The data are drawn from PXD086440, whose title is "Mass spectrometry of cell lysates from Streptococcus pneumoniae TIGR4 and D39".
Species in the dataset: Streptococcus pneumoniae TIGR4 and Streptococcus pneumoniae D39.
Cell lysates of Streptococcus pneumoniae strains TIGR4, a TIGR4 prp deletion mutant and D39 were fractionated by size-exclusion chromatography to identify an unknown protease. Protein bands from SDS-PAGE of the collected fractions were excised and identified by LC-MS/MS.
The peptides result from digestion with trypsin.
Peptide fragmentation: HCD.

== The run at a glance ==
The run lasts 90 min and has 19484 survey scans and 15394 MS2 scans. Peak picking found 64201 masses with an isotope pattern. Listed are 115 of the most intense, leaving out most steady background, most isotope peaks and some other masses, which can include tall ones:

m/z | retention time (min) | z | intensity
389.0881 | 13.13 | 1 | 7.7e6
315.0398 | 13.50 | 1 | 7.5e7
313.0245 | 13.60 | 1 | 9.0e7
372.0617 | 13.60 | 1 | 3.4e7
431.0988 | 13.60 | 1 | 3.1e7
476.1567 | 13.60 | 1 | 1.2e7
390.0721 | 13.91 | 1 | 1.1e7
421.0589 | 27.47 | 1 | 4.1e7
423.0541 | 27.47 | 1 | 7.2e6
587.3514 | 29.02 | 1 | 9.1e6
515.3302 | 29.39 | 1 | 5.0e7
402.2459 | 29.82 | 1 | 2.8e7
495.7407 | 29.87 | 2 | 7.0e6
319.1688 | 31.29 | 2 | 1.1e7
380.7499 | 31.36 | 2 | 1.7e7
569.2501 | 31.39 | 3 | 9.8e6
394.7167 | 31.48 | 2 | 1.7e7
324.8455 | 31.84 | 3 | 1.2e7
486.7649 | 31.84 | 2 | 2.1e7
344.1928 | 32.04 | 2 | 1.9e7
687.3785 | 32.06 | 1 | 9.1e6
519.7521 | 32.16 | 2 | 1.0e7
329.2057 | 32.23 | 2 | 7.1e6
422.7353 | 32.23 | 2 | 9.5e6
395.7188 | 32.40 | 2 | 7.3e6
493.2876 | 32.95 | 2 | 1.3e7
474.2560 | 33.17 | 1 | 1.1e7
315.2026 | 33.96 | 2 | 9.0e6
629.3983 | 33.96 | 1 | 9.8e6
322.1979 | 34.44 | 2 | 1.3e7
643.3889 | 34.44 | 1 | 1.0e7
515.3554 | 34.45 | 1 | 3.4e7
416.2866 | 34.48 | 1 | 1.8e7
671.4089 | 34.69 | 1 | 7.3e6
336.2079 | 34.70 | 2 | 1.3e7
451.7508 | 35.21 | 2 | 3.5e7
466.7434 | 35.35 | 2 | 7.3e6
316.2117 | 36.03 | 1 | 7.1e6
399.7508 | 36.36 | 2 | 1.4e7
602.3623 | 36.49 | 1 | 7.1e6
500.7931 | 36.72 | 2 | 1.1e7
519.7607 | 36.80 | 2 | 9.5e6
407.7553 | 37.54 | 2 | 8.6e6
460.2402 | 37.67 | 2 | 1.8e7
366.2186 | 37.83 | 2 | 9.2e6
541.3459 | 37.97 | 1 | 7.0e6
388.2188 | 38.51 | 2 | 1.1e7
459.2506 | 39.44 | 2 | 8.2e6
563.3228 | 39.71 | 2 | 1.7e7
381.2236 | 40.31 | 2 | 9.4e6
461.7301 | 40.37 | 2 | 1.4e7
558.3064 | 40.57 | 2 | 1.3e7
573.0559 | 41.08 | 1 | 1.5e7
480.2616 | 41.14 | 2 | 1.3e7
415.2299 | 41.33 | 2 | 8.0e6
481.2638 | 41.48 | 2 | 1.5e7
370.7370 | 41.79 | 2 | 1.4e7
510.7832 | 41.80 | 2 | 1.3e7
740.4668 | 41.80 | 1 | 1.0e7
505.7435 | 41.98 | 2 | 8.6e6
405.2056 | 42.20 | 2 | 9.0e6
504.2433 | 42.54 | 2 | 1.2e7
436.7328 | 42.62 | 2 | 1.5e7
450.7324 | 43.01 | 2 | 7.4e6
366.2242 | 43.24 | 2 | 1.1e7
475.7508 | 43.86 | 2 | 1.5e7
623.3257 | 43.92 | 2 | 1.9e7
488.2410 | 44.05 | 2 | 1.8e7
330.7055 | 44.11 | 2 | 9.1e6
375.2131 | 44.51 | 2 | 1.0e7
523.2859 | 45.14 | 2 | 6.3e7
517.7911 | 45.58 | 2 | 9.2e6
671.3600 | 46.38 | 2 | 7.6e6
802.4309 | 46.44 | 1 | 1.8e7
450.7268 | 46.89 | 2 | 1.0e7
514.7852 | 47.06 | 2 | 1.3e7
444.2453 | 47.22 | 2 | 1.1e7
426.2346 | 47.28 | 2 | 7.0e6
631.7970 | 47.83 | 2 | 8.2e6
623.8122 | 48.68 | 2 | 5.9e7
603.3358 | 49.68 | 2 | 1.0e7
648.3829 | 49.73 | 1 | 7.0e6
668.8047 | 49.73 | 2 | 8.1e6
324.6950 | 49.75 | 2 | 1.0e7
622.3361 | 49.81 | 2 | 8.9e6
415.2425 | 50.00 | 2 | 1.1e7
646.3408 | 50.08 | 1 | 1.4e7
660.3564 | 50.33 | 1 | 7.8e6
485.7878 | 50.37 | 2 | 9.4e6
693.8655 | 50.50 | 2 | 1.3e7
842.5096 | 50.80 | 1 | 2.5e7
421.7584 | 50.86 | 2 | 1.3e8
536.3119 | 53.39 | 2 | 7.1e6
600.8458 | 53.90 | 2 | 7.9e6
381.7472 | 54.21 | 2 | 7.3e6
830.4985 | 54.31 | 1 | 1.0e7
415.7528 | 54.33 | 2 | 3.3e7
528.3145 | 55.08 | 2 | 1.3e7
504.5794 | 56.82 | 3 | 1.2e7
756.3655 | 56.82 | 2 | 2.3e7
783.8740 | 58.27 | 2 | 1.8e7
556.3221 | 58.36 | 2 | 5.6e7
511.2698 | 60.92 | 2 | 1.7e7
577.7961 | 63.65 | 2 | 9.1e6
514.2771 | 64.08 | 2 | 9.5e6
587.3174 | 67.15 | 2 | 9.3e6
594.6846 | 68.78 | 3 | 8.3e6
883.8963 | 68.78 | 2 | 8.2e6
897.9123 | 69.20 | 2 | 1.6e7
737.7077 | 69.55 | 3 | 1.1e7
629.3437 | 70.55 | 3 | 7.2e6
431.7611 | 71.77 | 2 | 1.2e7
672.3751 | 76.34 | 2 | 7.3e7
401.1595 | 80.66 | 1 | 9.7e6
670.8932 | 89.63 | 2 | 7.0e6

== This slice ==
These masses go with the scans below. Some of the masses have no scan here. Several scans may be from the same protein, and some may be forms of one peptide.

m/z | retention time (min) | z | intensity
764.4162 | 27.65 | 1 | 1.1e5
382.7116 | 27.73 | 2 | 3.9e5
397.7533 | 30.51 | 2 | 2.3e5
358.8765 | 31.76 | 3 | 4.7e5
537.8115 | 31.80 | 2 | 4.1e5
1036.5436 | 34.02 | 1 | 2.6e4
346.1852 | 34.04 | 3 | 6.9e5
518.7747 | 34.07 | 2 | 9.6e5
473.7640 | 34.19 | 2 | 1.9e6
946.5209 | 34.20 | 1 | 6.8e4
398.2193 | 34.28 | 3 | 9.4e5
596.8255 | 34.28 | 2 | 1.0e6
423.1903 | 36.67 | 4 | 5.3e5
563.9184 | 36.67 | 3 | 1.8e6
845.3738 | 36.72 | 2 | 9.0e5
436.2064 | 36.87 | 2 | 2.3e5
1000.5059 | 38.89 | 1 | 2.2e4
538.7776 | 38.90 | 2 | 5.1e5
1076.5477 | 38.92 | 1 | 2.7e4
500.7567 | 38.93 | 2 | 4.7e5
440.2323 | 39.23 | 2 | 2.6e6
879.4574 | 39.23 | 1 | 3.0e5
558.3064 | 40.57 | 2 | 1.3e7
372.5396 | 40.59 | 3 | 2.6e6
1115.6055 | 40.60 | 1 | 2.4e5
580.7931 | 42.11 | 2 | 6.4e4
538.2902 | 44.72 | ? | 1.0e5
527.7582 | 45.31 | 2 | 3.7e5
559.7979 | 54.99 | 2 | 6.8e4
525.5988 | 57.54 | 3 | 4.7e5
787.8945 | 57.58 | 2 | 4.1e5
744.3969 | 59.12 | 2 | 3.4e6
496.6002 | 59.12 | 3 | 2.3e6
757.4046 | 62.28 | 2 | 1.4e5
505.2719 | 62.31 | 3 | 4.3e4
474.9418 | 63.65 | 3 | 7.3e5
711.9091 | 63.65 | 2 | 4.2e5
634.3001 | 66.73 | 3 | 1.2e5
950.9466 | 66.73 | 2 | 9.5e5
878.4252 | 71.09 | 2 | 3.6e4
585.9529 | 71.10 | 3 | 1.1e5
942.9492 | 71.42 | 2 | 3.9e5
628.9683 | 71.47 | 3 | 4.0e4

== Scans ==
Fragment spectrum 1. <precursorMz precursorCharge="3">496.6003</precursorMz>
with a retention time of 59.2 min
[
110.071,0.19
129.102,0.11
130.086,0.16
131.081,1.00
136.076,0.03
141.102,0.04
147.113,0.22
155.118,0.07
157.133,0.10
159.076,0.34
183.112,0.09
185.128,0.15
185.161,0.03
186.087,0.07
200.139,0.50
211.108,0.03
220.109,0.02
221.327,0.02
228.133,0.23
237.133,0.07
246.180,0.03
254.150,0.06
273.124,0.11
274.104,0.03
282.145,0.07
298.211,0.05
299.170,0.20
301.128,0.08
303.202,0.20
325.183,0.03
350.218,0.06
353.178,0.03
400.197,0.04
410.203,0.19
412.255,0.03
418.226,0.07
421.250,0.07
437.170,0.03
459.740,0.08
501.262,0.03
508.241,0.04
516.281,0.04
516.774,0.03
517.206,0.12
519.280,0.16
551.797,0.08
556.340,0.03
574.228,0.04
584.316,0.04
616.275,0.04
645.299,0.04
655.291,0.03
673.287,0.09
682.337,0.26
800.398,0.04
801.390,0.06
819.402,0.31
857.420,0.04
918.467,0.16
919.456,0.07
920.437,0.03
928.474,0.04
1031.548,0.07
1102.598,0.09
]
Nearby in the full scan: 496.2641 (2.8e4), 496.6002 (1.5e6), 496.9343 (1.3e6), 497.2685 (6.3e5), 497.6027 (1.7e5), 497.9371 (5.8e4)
Peak labels:
* 131.081 = a2+
* 200.139 = NI-CO internal
* 159.076 = b2+
* 819.402 = y7+
* 682.337 = y6+
* 228.133 = NI internal
* 147.113 = y1+
* 303.202 = y3+
* 299.170 = ANI internal
* 410.203 = y7++
* 110.071 = imm H
* 519.280 = y5+
* 918.467 = y8+
* 130.086 = y1-NH3+
* 185.128 = IA internal
* 517.206 = HYTD internal
* 273.124 = b3+
* 129.102 = y1-H2O+
* 157.133 = IA-CO internal
* 1102.598 = y10+
* 459.740 = y8++
* 301.128 = HY internal
* 551.797 = y10++
* 237.133 = VH internal
* 186.087 = AN internal
* 1031.548 = y9+
* 418.226 = y4+
* 801.390 = y7-H2O+
* 350.218 = LVH internal
* 298.211 = IAL internal
* 516.281 = y9++
* 400.197 = VHY internal
* 437.170 = YTDG internal
* 274.104 = TDG internal
* 136.076 = imm Y
* 246.180 = y2+
* 412.255 = NIAL internal
* 501.262 = y5-H2O+
Candidate: SANIALVHYTDGVK - 99%
Source protein: Large ribosomal subunit protein uL2 (rplB, Q04MN3)

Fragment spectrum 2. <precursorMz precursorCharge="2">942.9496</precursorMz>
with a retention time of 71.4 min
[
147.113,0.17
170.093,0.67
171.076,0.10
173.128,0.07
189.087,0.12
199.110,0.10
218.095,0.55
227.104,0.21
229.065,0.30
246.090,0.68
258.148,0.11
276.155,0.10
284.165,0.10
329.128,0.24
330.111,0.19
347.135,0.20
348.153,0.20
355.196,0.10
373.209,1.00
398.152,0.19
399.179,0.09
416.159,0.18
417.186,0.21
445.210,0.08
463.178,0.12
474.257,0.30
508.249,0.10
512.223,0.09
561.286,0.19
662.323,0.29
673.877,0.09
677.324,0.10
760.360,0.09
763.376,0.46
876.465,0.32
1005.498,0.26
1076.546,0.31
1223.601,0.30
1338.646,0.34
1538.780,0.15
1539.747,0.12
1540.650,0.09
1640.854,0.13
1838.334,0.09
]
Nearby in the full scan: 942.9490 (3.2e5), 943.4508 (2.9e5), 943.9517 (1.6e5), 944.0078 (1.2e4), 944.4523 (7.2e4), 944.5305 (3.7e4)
Peak labels:
* 373.209 = y3+
* 246.090 = b2+
* 218.095 = a2+
* 763.376 = y7+
* 1338.646 = y12+
* 876.465 = y8+
* 1076.546 = y10+
* 1223.601 = y11+
* 474.257 = y4+
* 229.065 = b2-NH3+
* 662.323 = y6+
* 1005.498 = y9+
* 329.128 = b3-H2O+
* 227.104 = PE internal
* 348.153 = FAE internal
* 347.135 = b3+
* 561.286 = y5+
* 330.111 = b3-NH3+
* 416.159 = b4-H2O+
* 147.113 = y1+
* 1538.780 = y14+
* 189.087 = TS internal
* 258.148 = y2-H2O+
* 355.196 = y3-H2O+
* 171.076 = TS-H2O internal
* 276.155 = y2+
Candidate: NMTSLDFAEITTSTPEK - 99%
Source protein: Large ribosomal subunit protein uL2 (rplB, Q04MN3)

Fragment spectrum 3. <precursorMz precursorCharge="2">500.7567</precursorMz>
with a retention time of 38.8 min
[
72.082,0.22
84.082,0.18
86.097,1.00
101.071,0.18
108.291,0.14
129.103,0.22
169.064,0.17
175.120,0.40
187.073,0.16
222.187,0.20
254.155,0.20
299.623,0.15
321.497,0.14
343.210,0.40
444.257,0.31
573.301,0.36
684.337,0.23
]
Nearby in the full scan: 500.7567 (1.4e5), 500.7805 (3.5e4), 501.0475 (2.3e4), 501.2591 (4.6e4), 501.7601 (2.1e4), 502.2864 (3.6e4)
Peak labels:
* 86.097 = imm L/I
* 343.210 = y3+
* 175.120 = y1+
* 573.301 = y5+
* 444.257 = y4+
* 684.337 = y6-NH3+
* 101.071 = imm Q
* 169.064 = b2-H2O+
* 187.073 = b2+
Candidate: EGLQETPAR - 99%
Source protein: GTP cyclohydrolase 1 (folE, Q04MF9)

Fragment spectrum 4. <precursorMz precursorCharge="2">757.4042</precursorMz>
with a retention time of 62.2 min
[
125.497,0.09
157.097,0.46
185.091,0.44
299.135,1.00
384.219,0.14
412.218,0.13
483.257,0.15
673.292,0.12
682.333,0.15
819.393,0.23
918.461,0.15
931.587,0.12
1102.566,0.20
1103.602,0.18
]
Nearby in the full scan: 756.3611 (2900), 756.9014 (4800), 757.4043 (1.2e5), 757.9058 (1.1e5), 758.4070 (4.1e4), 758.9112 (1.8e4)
Relative to scan 1, the neutral mass is about 26.01 Da heavier. The peaks in common include scan 1's y6+, y7+ and y8+. Moved by the same mass: scan 1's b2+ to 185.091, b3+ to 299.135.
Peak labels:
* 299.135 = b3+
* 157.097 = a2+
* 185.091 = b2+
* 819.393 = y7+
* 682.333 = y6+
* 918.461 = y8+
* 483.257 = b5+
* 384.219 = a4+
* 412.218 = b4+
Candidate: (+26.02)-SANIALVHYTDGVK - 85%
Source protein: Large ribosomal subunit protein uL2 (rplB, Q04MN3)

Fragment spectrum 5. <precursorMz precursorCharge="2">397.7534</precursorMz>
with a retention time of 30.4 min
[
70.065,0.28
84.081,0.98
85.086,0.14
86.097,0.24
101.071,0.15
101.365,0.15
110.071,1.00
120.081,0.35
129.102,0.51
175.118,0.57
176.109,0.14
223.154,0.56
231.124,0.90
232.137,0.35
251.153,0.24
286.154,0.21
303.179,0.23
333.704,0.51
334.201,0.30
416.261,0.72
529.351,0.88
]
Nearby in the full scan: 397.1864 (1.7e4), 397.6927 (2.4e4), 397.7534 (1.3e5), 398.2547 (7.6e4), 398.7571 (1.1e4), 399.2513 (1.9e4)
Peak labels:
* 110.071 = imm H
* 84.081 = imm K-NH3
* 529.351 = y5+
* 416.261 = y4+
* 175.118 = y1+
* 333.704 = y6++
* 86.097 = imm L/I
* 303.179 = y3+
* 286.154 = y3-NH3+
* 85.086 = imm K-NH3 isotope
Candidate: KHILGAR - 98%
Source protein: Rhodanese-like domain (SPD_0590, A0A0H2ZLF6)

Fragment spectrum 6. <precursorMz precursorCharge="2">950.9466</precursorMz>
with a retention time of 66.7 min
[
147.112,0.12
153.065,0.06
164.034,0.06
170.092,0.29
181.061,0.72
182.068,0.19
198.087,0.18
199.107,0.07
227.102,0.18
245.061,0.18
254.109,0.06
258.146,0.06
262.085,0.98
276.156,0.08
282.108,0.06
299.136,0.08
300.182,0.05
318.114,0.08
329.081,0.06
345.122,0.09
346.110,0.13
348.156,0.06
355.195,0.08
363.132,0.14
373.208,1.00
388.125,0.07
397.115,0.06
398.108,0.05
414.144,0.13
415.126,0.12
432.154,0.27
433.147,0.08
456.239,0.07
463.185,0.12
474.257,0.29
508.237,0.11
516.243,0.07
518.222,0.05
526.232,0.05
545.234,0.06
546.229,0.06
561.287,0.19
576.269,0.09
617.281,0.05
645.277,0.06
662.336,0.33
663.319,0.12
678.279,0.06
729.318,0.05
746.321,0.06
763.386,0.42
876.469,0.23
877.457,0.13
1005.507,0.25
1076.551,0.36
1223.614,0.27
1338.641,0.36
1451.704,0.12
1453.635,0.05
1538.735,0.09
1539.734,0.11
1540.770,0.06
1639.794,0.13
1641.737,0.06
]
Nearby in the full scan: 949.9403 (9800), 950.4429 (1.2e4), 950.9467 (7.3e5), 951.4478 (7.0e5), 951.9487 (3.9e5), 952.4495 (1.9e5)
Against scan 2, the neutral mass is about 15.99 Da heavier. Recurring here: that scan's y5+, y6+, y7+, y8+, y9+, y10+, y11+ and y12+. Shifted by that mass: scan 2's b2+ to 262.085, b3+ to 363.132.
Peak labels:
* 373.208 = y3+
* 262.085 = b2+
* 763.386 = y7+
* 1338.641 = y12+
* 1076.551 = y10+
* 662.336 = y6+
* 474.257 = y4+
* 1223.614 = y11+
* 432.154 = b4-H2O+
* 1005.507 = y9+
* 876.469 = y8+
* 561.287 = y5+
* 198.087 = b2-CH4SO+
* 245.061 = b2-NH3+
* 227.102 = PE internal
* 363.132 = b3+
* 346.110 = b3-NH3+
* 1639.794 = y15+
* 463.185 = DFAE internal
* 147.112 = y1+
* 1451.704 = y13+
* 1539.734 = y14+ isotope
* 345.122 = b3-H2O+
* 1538.735 = y14+
* 276.156 = y2+
* 433.147 = b4-NH3+
* 355.195 = y3-H2O+
* 299.136 = b3-CH4SO+
* 199.107 = TP internal
* 456.239 = y4-H2O+
* 258.146 = y2-H2O+
* 546.229 = b5-NH3+
* 678.279 = b6+
* 545.234 = b5-H2O+
* 348.156 = FAE internal
Candidate: NM(+15.99)TSLDFAEITTSTPEK - 99%
Source protein: Large ribosomal subunit protein uL2 (rplB, Q04MN3)

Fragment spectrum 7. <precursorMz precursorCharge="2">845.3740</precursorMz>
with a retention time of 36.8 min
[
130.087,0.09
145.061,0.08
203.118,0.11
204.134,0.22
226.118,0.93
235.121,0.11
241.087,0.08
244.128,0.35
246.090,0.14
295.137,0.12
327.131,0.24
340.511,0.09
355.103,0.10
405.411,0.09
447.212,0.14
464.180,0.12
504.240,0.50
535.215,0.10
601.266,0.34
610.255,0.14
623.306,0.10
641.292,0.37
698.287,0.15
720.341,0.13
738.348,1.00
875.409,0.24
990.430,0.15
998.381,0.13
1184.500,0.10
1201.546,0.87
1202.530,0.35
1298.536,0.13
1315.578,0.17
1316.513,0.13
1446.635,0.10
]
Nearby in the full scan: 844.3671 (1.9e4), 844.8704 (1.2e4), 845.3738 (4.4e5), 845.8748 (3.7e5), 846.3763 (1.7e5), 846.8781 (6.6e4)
Peak labels:
* 738.348 = y8+
* 226.118 = b3-H2O+
* 1201.546 = y12+
* 504.240 = y6+
* 641.292 = y7+
* 244.128 = b3+
* 601.266 = y12++
* 875.409 = y9+
* 327.131 = PND internal
* 204.134 = y2+
* 1315.578 = y13+
* 990.430 = y10+
* 246.090 = MN internal
* 447.212 = y5+
* 1298.536 = y13-NH3+
* 720.341 = y8-H2O+
* 1184.500 = y12-NH3+
* 1446.635 = y14+
* 130.087 = y1-NH3+
* 145.061 = b2+
Candidate: GSVMNPNDHPHGGGEGK - 99%
Source protein: Large ribosomal subunit protein uL2 (rplB, Q04MN3)

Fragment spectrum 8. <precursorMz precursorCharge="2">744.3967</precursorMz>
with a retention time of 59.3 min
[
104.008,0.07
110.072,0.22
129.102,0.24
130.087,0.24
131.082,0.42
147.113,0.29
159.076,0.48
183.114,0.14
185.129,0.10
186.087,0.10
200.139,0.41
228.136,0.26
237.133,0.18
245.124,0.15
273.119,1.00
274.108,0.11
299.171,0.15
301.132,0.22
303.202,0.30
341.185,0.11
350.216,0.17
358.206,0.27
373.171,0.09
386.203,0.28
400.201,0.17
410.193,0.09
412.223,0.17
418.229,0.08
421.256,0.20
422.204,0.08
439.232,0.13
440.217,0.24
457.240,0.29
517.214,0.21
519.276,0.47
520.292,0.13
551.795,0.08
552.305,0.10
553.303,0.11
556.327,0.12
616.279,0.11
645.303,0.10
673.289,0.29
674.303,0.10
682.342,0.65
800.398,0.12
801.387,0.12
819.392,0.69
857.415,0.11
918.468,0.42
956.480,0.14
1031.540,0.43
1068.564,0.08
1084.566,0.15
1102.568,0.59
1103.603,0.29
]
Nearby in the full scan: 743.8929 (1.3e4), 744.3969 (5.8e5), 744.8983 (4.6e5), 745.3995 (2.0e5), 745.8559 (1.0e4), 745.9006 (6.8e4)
The same neutral mass as scan 1, at another charge and at about the same time. The peaks in common include that scan's y1+, y3+, y4+, y5+, y6+, y7+, y8+ and y10++.
Peak labels:
* 273.119 = b3+
* 819.392 = y7+
* 682.342 = y6+
* 159.076 = b2+
* 519.276 = y5+
* 131.082 = a2+
* 918.468 = y8+
* 200.139 = NI-CO internal
* 303.202 = y3+
* 147.113 = y1+
* 457.240 = b5+
* 386.203 = b4+
* 358.206 = a4+
* 228.136 = NI internal
* 130.087 = y1-NH3+
* 440.217 = b5-NH3+
* 129.102 = y1-H2O+
* 301.132 = HY internal
* 110.072 = imm H
* 421.256 = ALVH internal
* 237.133 = VH internal
* 350.216 = LVH internal
* 245.124 = a3+
* 299.171 = ANI internal
* 439.232 = b5-H2O+
* 801.387 = y7-H2O+
* 553.303 = b6-NH3+
* 186.087 = AN internal
* 185.129 = IA internal
* 373.171 = TDGV internal
* 551.795 = y10++
* 418.229 = y4+
Candidate: SANIALVHYTDGVK - 99%
Source protein: Large ribosomal subunit protein uL2 (rplB, Q04MN3)

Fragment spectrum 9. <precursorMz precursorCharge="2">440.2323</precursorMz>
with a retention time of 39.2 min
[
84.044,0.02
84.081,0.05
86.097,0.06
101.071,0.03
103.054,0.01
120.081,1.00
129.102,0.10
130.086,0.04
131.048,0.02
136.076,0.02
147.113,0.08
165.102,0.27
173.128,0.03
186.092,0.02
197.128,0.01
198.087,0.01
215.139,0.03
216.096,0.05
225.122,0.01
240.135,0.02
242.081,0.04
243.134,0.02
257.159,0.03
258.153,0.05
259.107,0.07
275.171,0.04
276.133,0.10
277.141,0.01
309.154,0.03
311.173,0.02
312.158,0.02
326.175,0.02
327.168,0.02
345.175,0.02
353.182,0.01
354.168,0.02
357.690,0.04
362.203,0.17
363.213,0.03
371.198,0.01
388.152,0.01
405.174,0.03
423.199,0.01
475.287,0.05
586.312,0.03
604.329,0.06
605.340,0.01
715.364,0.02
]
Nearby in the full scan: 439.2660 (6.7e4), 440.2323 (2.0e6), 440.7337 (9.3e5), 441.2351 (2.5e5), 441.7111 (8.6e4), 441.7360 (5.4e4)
Peak labels:
* 120.081 = imm F
* 362.203 = y3+
* 129.102 = y1-H2O+
* 276.133 = b2+
* 147.113 = y1+
* 259.107 = b2-NH3+
* 86.097 = imm L/I
* 604.329 = y5+
* 216.096 = SQ internal
* 84.081 = imm K-NH3
* 475.287 = y4+
* 275.171 = y2+
* 357.690 = y6-H2O++
* 130.086 = y1-NH3+
* 215.139 = EI-CO internal
* 101.071 = imm Q
* 257.159 = y2-H2O+
* 586.312 = y5-H2O+
* 405.174 = b3+
* 715.364 = y6-NH3+
* 345.175 = y3-NH3+
* 84.044 = imm E-H2O
* 243.134 = EI internal
* 198.087 = SQ-H2O internal
* 388.152 = b3-NH3+
* 225.122 = EI-H2O internal
Candidate: FQEISQK - 99%
Source protein: Amino acid ABC transporter, amino acid-binding protein (aatB, A0A0H2ZLG0)

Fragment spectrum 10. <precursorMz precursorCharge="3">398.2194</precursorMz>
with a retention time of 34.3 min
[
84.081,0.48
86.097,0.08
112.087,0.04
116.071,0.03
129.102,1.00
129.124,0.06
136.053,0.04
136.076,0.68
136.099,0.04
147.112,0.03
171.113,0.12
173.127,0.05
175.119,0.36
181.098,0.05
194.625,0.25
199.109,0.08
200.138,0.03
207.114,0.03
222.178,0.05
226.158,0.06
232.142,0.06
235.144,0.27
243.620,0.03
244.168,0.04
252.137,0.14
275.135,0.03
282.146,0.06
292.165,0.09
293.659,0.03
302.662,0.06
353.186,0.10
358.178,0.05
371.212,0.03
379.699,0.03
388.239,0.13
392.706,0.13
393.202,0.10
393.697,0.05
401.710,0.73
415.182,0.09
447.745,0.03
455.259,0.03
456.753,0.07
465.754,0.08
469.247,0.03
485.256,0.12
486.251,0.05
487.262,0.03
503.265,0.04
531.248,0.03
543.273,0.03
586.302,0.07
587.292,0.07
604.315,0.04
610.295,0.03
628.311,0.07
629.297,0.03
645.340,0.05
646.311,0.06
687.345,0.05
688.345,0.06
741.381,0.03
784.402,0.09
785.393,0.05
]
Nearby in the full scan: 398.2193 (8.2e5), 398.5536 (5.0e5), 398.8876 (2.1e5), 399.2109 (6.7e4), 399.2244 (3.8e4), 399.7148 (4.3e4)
Peak labels:
* 401.710 = y7++
* 136.076 = imm Y
* 84.081 = imm K-NH3
* 175.119 = y1+
* 235.144 = a2+
* 194.625 = y3++
* 252.137 = y4++
* 388.239 = y3+
* 392.706 = y7-H2O++
* 485.256 = y4-H2O+
* 171.113 = PT-CO internal
* 393.202 = y7-NH3++
* 353.186 = y6++
* 784.402 = y7-H2O+
* 292.165 = YK internal
* 415.182 = PTTN(+0.98) internal
* 199.109 = PT internal
* 465.754 = y8++
* 456.753 = y8-H2O++
* 587.292 = y5-NH3+
* 586.302 = y5-H2O+
* 302.662 = y5++
* 688.345 = y6-NH3+
* 687.345 = y6-H2O+
* 181.098 = PT-H2O internal
* 785.393 = y7-NH3+
* 604.315 = y5+
* 112.087 = imm R-NH3
* 503.265 = y4+
* 371.212 = y3-NH3+
* 293.659 = y5-H2O++
* 243.620 = y4-NH3++
Candidate: VYKPTTN(+0.98)GRR - 99%
Source protein: Large ribosomal subunit protein uL2 (rplB, Q04MN3)

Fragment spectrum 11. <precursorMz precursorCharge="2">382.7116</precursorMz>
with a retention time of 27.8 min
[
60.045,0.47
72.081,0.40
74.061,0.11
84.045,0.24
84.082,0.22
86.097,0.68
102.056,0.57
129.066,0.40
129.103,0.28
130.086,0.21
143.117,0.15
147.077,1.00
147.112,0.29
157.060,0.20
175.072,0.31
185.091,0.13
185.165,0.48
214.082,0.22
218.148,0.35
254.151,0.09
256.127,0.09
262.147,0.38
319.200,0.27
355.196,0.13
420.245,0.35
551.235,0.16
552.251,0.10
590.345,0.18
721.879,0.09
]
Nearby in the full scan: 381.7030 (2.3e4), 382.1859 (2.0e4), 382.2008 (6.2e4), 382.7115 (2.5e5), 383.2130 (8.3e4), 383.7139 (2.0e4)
Peak labels:
* 147.077 = a2+
* 86.097 = imm L/I
* 60.045 = a1+
* 218.148 = y2+
* 420.245 = y4+
* 175.072 = b2+
* 147.112 = y1+
* 129.103 = y1-H2O+
* 319.200 = y3+
* 84.082 = imm K-NH3
* 214.082 = b3-H2O+
* 130.086 = y1-NH3+
* 157.060 = b2-H2O+
* 590.345 = y6+
* 74.061 = imm T
Candidate: SSGITTAK - 99%
Source protein: Amino acid ABC transporter, amino acid-binding protein (aatB, A0A0H2ZLG0)

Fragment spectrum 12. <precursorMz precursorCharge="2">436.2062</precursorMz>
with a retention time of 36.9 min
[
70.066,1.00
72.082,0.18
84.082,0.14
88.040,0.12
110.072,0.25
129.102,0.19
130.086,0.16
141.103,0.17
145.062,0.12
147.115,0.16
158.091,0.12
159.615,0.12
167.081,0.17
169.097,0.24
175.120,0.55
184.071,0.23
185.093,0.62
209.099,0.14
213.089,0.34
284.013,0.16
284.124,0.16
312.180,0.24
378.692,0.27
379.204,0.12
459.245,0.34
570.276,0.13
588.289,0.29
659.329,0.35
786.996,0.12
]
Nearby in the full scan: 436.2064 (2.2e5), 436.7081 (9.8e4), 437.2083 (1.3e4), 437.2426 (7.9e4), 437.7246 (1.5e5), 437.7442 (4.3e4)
Peak labels:
* 70.066 = imm P
* 185.093 = a2+
* 175.120 = y1+
* 659.329 = y5+
* 213.089 = b2+
* 459.245 = y3+
* 588.289 = y4+
* 378.692 = y6++
* 110.072 = imm H
* 169.097 = PA internal
* 312.180 = y2+
* 141.103 = PA-CO internal
* 284.124 = b3+
* 570.276 = y4-H2O+
* 158.091 = y1-NH3+
* 88.040 = a1+
Candidate: DPAEFHR - 99%
Source protein: Rhodanese-like domain (SPD_0590, A0A0H2ZLF6)

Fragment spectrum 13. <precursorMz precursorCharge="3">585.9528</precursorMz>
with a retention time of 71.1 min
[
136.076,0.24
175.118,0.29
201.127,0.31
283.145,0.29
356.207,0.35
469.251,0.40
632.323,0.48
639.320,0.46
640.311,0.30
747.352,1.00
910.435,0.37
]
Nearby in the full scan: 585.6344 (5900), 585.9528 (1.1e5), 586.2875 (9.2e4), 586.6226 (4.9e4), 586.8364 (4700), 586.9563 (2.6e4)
Peak labels:
* 747.352 = y5+
* 632.323 = y4+
* 639.320 = b6+
* 469.251 = y3+
* 910.435 = b9+
* 356.207 = b3+
* 175.118 = y1+
* 136.076 = imm Y
Candidate: AQRPGEVDGVDYFFR - 99%
Source protein: Guanylate kinase (gmk, Q97PA3)

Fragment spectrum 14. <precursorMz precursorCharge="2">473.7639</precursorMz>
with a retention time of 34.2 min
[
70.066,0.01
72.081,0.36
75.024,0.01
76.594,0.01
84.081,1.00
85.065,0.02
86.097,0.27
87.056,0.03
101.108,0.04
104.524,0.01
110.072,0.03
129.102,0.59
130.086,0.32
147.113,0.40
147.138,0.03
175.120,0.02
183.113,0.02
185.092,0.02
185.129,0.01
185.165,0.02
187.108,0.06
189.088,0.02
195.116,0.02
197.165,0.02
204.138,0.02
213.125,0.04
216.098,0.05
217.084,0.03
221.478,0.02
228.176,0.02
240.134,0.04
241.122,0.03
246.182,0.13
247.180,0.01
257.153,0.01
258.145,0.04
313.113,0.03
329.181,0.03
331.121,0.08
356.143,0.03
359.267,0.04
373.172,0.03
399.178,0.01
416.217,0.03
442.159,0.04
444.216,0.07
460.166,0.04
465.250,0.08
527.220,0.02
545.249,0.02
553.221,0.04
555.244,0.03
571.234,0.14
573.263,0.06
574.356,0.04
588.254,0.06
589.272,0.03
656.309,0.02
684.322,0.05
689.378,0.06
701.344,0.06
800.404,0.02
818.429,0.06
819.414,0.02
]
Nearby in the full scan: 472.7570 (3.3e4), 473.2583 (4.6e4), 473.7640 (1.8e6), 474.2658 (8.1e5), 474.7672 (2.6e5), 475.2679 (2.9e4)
Peak labels:
* 84.081 = imm K-NH3
* 129.102 = y1-H2O+
* 147.113 = y1+
* 72.081 = imm V
* 130.086 = y1-NH3+
* 86.097 = imm L/I
* 571.234 = b5-NH3+
* 246.182 = y2+
* 465.250 = prec-NH3++
* 818.429 = y7+
* 701.344 = b6+
* 689.378 = y6+
* 588.254 = b5+
* 684.322 = b6-NH3+
* 216.098 = TN internal
* 240.134 = b2-H2O+
* 574.356 = y5+
* 101.108 = a1+
* 460.166 = EDTN internal
* 258.145 = b2+
* 359.267 = y3+
* 329.181 = TNL internal
* 373.172 = b3+
* 87.056 = imm N
* 356.143 = b3-NH3+
* 217.084 = DT internal
* 241.122 = b2-NH3+
* 189.088 = DT-CO internal
* 800.404 = b7+
Candidate: KEDTNLVK - 99%
Source protein: Amino acid ABC transporter, amino acid-binding protein (aatB, A0A0H2ZLG0)

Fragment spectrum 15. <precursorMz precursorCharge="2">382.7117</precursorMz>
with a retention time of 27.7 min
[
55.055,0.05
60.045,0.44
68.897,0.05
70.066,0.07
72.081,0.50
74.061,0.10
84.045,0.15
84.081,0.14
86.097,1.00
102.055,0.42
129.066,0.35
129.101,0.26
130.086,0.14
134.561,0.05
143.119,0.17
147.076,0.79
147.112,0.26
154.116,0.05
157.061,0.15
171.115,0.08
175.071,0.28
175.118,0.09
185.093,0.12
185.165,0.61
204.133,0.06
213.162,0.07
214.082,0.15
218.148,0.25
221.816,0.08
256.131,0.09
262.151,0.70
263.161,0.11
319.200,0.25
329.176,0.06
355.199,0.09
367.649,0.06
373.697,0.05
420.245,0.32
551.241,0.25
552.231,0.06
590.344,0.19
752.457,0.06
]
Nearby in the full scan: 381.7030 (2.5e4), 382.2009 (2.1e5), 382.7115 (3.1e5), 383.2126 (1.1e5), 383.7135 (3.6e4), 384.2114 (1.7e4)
The same precursor as scan 11 and at about the same time. Shared peaks include that scan's b2+, y1+, y2+, y3+, y4+ and y6+.
Peak labels:
* 86.097 = imm L/I
* 147.076 = a2+
* 60.045 = a1+
* 420.245 = y4+
* 175.071 = b2+
* 147.112 = y1+
* 129.101 = y1-H2O+
* 319.200 = y3+
* 218.148 = y2+
* 590.344 = y6+
* 157.061 = b2-H2O+
* 214.082 = b3-H2O+
* 130.086 = y1-NH3+
* 84.081 = imm K-NH3
* 74.061 = imm T
Candidate: SSGITTAK - 98%
Source protein: Amino acid ABC transporter, amino acid-binding protein (aatB, A0A0H2ZLG0)

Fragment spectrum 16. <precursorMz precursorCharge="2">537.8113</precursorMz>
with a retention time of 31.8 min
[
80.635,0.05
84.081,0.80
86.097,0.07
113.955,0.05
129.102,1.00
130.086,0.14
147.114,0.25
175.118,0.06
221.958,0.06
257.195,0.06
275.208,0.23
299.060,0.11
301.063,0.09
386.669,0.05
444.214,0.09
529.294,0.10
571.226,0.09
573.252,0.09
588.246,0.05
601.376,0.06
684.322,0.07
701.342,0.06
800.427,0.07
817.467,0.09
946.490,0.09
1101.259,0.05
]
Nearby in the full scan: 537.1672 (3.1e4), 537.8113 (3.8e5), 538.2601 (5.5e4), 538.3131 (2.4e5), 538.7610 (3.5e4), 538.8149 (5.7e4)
Compared with scan 14, the neutral mass is about 128.09 Da heavier. Recurring here: that scan's b6+ and y1+. Moved by the same mass: scan 14's y6+ to 817.467 (y7+ here).
Peak labels:
* 129.102 = y1-H2O+
* 84.081 = imm K-NH3
* 147.114 = y1+
* 275.208 = y2+
* 130.086 = y1-NH3+
* 529.294 = prec-NH3++
* 571.226 = b5-NH3+
* 817.467 = y7+
* 684.322 = b6-NH3+
* 86.097 = imm L/I
* 800.427 = b7+
* 701.342 = b6+
* 257.195 = y2-H2O+
Candidate: KEDTNLVKK - 99%
Source protein: Amino acid ABC transporter, amino acid-binding protein (aatB, A0A0H2ZLG0)

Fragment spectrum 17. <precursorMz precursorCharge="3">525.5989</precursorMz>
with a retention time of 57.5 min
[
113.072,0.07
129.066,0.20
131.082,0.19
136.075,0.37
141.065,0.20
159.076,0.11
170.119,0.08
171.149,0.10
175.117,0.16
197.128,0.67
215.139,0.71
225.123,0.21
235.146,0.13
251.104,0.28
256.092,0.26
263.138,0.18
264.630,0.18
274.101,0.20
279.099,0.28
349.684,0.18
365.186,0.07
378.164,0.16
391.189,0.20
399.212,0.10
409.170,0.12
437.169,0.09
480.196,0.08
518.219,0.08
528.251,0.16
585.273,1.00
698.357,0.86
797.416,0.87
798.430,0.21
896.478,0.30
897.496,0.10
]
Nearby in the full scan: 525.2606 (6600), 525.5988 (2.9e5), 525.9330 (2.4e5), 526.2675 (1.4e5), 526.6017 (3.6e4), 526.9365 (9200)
Peak labels:
* 585.273 = y5+
* 797.416 = y7+
* 698.357 = y6+
* 215.139 = a2+
* 136.075 = imm Y
* 896.478 = y8+
* 256.092 = GTD-H2O internal
* 225.123 = b2-H2O+
* 141.065 = GT-H2O internal
* 391.189 = y3+
* 274.101 = GTD internal
* 131.082 = GT-CO internal
* 349.684 = y6++
* 263.138 = YV internal
* 264.630 = y4++
* 175.117 = y1+
* 528.251 = y4+
* 378.164 = DYV internal
* 159.076 = GT internal
* 399.212 = y7++
Candidate: EIGTDYVVIGHSER - 99%
Source protein: Triosephosphate isomerase (tpiA, Q04JH4)

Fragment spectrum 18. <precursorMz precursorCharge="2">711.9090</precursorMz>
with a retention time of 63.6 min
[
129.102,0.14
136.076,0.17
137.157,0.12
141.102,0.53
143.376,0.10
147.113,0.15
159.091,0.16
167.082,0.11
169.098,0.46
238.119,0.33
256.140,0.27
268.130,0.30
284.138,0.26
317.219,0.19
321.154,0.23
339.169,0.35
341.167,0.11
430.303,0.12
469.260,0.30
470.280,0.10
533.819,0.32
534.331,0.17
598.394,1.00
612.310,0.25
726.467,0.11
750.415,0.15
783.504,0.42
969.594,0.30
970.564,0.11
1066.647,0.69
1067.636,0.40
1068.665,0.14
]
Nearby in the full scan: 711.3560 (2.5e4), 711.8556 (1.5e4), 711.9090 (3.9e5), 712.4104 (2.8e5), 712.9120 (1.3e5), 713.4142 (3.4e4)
Peak labels:
* 598.394 = y6+
* 1066.647 = y10+
* 141.102 = a2+
* 169.098 = b2+
* 783.504 = y8+
* 339.169 = b4-H2O+
* 238.119 = b3-H2O+
* 533.819 = y10++
* 969.594 = y9+
* 469.260 = PWGK internal
* 284.138 = PW internal
* 317.219 = y3+
* 159.091 = imm W
* 147.113 = y1+
* 129.102 = y1-H2O+
* 430.303 = y4+
Candidate: APSTPWGKPALGLK - 99%
Source protein: Large ribosomal subunit protein uL2 (rplB, Q04MN3)

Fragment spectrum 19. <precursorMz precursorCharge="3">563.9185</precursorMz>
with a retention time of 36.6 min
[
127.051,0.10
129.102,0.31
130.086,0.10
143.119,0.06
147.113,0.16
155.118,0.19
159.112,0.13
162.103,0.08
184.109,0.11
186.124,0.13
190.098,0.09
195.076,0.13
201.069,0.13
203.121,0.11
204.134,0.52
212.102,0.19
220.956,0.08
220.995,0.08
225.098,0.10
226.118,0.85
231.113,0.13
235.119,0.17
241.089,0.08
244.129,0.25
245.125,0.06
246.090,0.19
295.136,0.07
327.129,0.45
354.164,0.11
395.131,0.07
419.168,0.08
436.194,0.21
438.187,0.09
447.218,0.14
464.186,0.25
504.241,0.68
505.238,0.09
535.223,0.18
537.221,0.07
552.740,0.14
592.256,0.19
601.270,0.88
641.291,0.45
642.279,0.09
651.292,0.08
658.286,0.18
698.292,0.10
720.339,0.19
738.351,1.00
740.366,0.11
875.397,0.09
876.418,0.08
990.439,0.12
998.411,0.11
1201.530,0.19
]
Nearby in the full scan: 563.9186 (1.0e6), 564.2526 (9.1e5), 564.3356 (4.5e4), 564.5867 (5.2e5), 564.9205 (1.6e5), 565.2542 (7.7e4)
Same neutral mass as scan 7, at another charge and at about the same time. Recurring here: that scan's y2+, y5+, y6+, y7+, y8+, y10+, y12+ and y12++.
Peak labels:
* 738.351 = y8+
* 601.270 = y12++
* 226.118 = b3-H2O+
* 504.241 = y6+
* 204.134 = y2+
* 327.129 = PND internal
* 641.291 = y7+
* 129.102 = y1-H2O+
* 244.129 = b3+
* 464.186 = PNDH internal
* 246.090 = MN internal
* 1201.530 = y12+
* 720.339 = y8-H2O+
* 212.102 = NP internal
* 535.223 = PHGGGE internal
* 658.286 = y13++
* 235.119 = HP internal
* 147.113 = y1+
* 447.218 = y5+
* 552.740 = y11++
* 186.124 = y2-H2O+
* 231.113 = VM internal
* 990.439 = y10+
* 203.121 = VM-CO internal
* 184.109 = NP-CO internal
* 130.086 = y1-NH3+
* 127.051 = b2-H2O+
Candidate: GSVMNPNDHPHGGGEGK - 99%
Source protein: Large ribosomal subunit protein uL2 (rplB, Q04MN3)

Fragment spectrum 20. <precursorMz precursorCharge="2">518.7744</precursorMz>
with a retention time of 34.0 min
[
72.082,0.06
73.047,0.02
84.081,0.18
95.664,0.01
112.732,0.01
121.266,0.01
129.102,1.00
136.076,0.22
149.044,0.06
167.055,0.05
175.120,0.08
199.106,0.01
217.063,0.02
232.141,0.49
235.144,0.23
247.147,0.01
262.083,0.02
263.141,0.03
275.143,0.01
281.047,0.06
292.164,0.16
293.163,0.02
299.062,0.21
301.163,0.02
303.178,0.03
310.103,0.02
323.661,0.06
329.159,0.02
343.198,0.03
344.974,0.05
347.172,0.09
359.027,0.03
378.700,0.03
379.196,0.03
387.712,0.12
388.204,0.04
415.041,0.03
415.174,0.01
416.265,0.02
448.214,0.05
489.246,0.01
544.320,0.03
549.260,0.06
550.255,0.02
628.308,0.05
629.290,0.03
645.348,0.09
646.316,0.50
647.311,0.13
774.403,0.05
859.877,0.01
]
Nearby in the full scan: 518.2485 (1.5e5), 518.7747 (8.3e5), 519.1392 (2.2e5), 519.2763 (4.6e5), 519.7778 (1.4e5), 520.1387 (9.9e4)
Against scan 10, the neutral mass is about 156.10 Da lighter. The peaks in common include scan 10's y1+. Shifted by that mass, divided by the ion's charge: that scan's y3+ to 232.141 (y2+ here), y4+ to 347.172 (y3+ here), y5+ to 448.214 (y4+ here), y7++ to 323.661 (y6++ here), y8++ to 387.712 (y7++ here).
Peak labels:
* 646.316 = y6+
* 232.141 = y2+
* 235.144 = a2+
* 136.076 = imm Y
* 84.081 = imm K-NH3
* 292.164 = YK internal
* 387.712 = y7++
* 347.172 = y3+
* 175.120 = y1+
* 72.082 = imm V
* 549.260 = y5+
* 323.661 = y6++
* 774.403 = y7+
* 628.308 = y6-H2O+
* 448.214 = y4+
* 263.141 = b2+
* 629.290 = y6-NH3+
* 379.196 = y7-NH3++
* 378.700 = y7-H2O++
* 329.159 = y3-H2O+
* 199.106 = PT internal
Candidate: VYKPTTN(+0.98)GR - 99%
Source protein: Large ribosomal subunit protein uL2 (rplB, Q04MN3)

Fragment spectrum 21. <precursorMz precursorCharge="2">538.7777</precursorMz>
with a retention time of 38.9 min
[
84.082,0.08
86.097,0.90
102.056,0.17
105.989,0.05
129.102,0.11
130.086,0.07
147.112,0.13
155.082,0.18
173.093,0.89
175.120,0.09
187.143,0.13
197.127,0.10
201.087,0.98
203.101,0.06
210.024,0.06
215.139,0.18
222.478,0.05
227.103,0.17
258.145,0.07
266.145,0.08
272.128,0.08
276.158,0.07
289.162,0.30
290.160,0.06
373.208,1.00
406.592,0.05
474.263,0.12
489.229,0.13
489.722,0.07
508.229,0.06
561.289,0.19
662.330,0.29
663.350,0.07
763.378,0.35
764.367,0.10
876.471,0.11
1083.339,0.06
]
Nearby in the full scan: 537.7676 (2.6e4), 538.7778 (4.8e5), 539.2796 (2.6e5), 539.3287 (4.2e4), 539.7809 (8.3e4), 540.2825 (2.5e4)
Relative to scan 2, this peptide measures about 808.34 Da lighter. The peaks in common include that scan's y1+, y2+, y3+, y4+, y5+, y6+, y7+ and y8+.
Peak labels:
* 373.208 = y3+
* 201.087 = b2+
* 86.097 = imm L/I
* 173.093 = a2+
* 763.378 = y7+
* 662.330 = y6+
* 561.289 = y5+
* 215.139 = IT internal
* 102.056 = imm E
* 227.103 = PE internal
* 147.112 = y1+
* 187.143 = IT-CO internal
* 474.263 = y4+
* 876.471 = y8+
* 129.102 = y1-H2O+
* 197.127 = IT-H2O internal
* 84.082 = imm K-NH3
* 276.158 = y2+
* 258.145 = y2-H2O+
* 130.086 = y1-NH3+
* 203.101 = TT internal
Candidate: AEITTSTPEK - 99%
Source protein: Large ribosomal subunit protein uL2 (rplB, Q04MN3)

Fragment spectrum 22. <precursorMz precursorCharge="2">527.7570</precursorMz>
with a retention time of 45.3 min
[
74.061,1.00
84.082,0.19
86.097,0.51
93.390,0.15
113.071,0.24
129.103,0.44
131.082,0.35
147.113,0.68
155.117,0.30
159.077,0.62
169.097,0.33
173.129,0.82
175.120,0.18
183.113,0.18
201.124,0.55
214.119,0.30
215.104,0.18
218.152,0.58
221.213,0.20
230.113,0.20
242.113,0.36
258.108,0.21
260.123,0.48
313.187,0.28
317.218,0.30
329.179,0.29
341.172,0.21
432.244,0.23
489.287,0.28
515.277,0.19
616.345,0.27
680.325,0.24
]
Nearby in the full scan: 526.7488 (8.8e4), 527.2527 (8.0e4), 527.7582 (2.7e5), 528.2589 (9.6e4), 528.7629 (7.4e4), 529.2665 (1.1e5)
Peak labels: none
Candidate: no peptide assigned

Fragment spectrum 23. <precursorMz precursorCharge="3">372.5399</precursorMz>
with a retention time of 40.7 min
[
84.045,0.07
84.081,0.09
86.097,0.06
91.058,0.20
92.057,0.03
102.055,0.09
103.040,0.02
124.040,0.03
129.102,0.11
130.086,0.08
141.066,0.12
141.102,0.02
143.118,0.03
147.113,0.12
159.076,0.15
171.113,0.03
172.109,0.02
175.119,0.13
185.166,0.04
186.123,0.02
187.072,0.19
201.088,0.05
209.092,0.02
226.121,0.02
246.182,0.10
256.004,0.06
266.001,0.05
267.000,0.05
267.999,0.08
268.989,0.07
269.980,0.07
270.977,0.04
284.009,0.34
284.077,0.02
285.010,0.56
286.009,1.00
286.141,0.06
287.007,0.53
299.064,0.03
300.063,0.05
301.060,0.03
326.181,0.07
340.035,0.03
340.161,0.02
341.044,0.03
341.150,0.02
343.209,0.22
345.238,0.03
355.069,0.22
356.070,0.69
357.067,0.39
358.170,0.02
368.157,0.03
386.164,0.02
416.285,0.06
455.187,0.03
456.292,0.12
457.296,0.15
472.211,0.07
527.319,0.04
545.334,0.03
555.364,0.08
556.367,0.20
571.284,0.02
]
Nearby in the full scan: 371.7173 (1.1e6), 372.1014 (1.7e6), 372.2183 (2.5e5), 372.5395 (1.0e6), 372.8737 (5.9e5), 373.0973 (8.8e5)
Peak labels:
* 147.113 = y1+
* 129.102 = y1-H2O+
* 246.182 = y2+
* 84.081 = imm K-NH3
* 102.055 = imm E
* 130.086 = y1-NH3+
* 472.211 = b4+
* 84.045 = imm E-H2O
* 416.285 = y4+
* 286.141 = b5++
* 527.319 = y5-H2O+
* 545.334 = y5+
* 455.187 = b4-NH3+
* 226.121 = b2-NH3+
* 571.284 = b5+
* 358.170 = b3+
* 340.161 = b3-H2O+
* 341.150 = b3-NH3+
Candidate: NKDNVEAVVK - 90%
Source protein: Large ribosomal subunit protein uL2 (rplB, Q04MN3)

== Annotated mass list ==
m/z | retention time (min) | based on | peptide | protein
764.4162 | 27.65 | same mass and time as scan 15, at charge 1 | SSGITTAK | aatB
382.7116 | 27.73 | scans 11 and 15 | SSGITTAK | aatB
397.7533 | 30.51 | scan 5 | KHILGAR | Rhodanese-like domain (A0A0H2ZLF6)
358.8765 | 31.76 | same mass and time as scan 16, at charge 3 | KEDTNLVKK | aatB
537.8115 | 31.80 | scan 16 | KEDTNLVKK | aatB
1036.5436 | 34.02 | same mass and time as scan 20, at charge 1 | VYKPTTN(+0.98)GR | rplB
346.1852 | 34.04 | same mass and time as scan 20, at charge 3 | VYKPTTN(+0.98)GR | rplB
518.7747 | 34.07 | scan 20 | VYKPTTN(+0.98)GR | rplB
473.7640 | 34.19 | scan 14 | KEDTNLVK | aatB
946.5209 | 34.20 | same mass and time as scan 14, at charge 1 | KEDTNLVK | aatB
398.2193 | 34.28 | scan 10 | VYKPTTN(+0.98)GRR | rplB
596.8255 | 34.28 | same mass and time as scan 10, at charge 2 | VYKPTTN(+0.98)GRR | rplB
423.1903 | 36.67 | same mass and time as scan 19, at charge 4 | GSVMNPNDHPHGGGEGK | rplB
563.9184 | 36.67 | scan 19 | GSVMNPNDHPHGGGEGK | rplB
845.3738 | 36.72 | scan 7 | GSVMNPNDHPHGGGEGK | rplB
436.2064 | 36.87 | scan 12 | DPAEFHR | Rhodanese-like domain (A0A0H2ZLF6)
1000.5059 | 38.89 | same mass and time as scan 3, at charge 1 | EGLQETPAR | folE
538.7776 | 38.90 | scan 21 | AEITTSTPEK | rplB
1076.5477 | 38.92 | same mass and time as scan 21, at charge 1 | AEITTSTPEK | rplB
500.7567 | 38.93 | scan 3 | EGLQETPAR | folE
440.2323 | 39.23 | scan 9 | FQEISQK | aatB
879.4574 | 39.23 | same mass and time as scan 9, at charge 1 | FQEISQK | aatB
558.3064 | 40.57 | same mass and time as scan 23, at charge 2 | NKDNVEAVVK | rplB
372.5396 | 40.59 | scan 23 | NKDNVEAVVK | rplB
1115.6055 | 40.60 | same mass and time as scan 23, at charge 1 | NKDNVEAVVK | rplB
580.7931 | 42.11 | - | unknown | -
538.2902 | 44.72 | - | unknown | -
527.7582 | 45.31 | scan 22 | unknown | -
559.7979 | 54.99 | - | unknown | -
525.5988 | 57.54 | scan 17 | EIGTDYVVIGHSER | tpiA
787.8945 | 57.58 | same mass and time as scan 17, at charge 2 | EIGTDYVVIGHSER | tpiA
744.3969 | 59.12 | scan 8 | SANIALVHYTDGVK | rplB
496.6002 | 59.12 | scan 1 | SANIALVHYTDGVK | rplB
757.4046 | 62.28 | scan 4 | (+26.02)-SANIALVHYTDGVK | rplB
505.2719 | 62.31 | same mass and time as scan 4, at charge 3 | (+26.02)-SANIALVHYTDGVK | rplB
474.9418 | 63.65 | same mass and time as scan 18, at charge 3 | APSTPWGKPALGLK | rplB
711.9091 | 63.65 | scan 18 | APSTPWGKPALGLK | rplB
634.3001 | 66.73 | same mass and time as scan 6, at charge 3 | NM(+15.99)TSLDFAEITTSTPEK | rplB
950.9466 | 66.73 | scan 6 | NM(+15.99)TSLDFAEITTSTPEK | rplB
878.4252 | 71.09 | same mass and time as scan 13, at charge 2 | AQRPGEVDGVDYFFR | gmk
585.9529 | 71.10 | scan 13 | AQRPGEVDGVDYFFR | gmk
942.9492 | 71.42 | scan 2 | NMTSLDFAEITTSTPEK | rplB
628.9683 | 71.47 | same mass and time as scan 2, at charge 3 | NMTSLDFAEITTSTPEK | rplB

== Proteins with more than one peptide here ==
- Scans 1, 2, 4, 6, 7, 8, 10, 18, 19, 20, 21 and 23: 8 peptides of Large ribosomal subunit protein uL2 (rplB, Q04MN3). These scans cover residues 5-31, 70-79, 88-101, 222-238 and 245-258 of its 277 residues.
- Scans 5 and 12: 2 peptides of Rhodanese-like domain (SPD_0590, A0A0H2ZLF6). These scans cover residues 50-63 of its 126 residues.
- Scans 9, 11, 14, 15 and 16: 4 peptides of Amino acid ABC transporter, amino acid-binding protein (aatB, A0A0H2ZLG0). These scans cover residues 134-141, 235-243 and 257-263 of its 278 residues.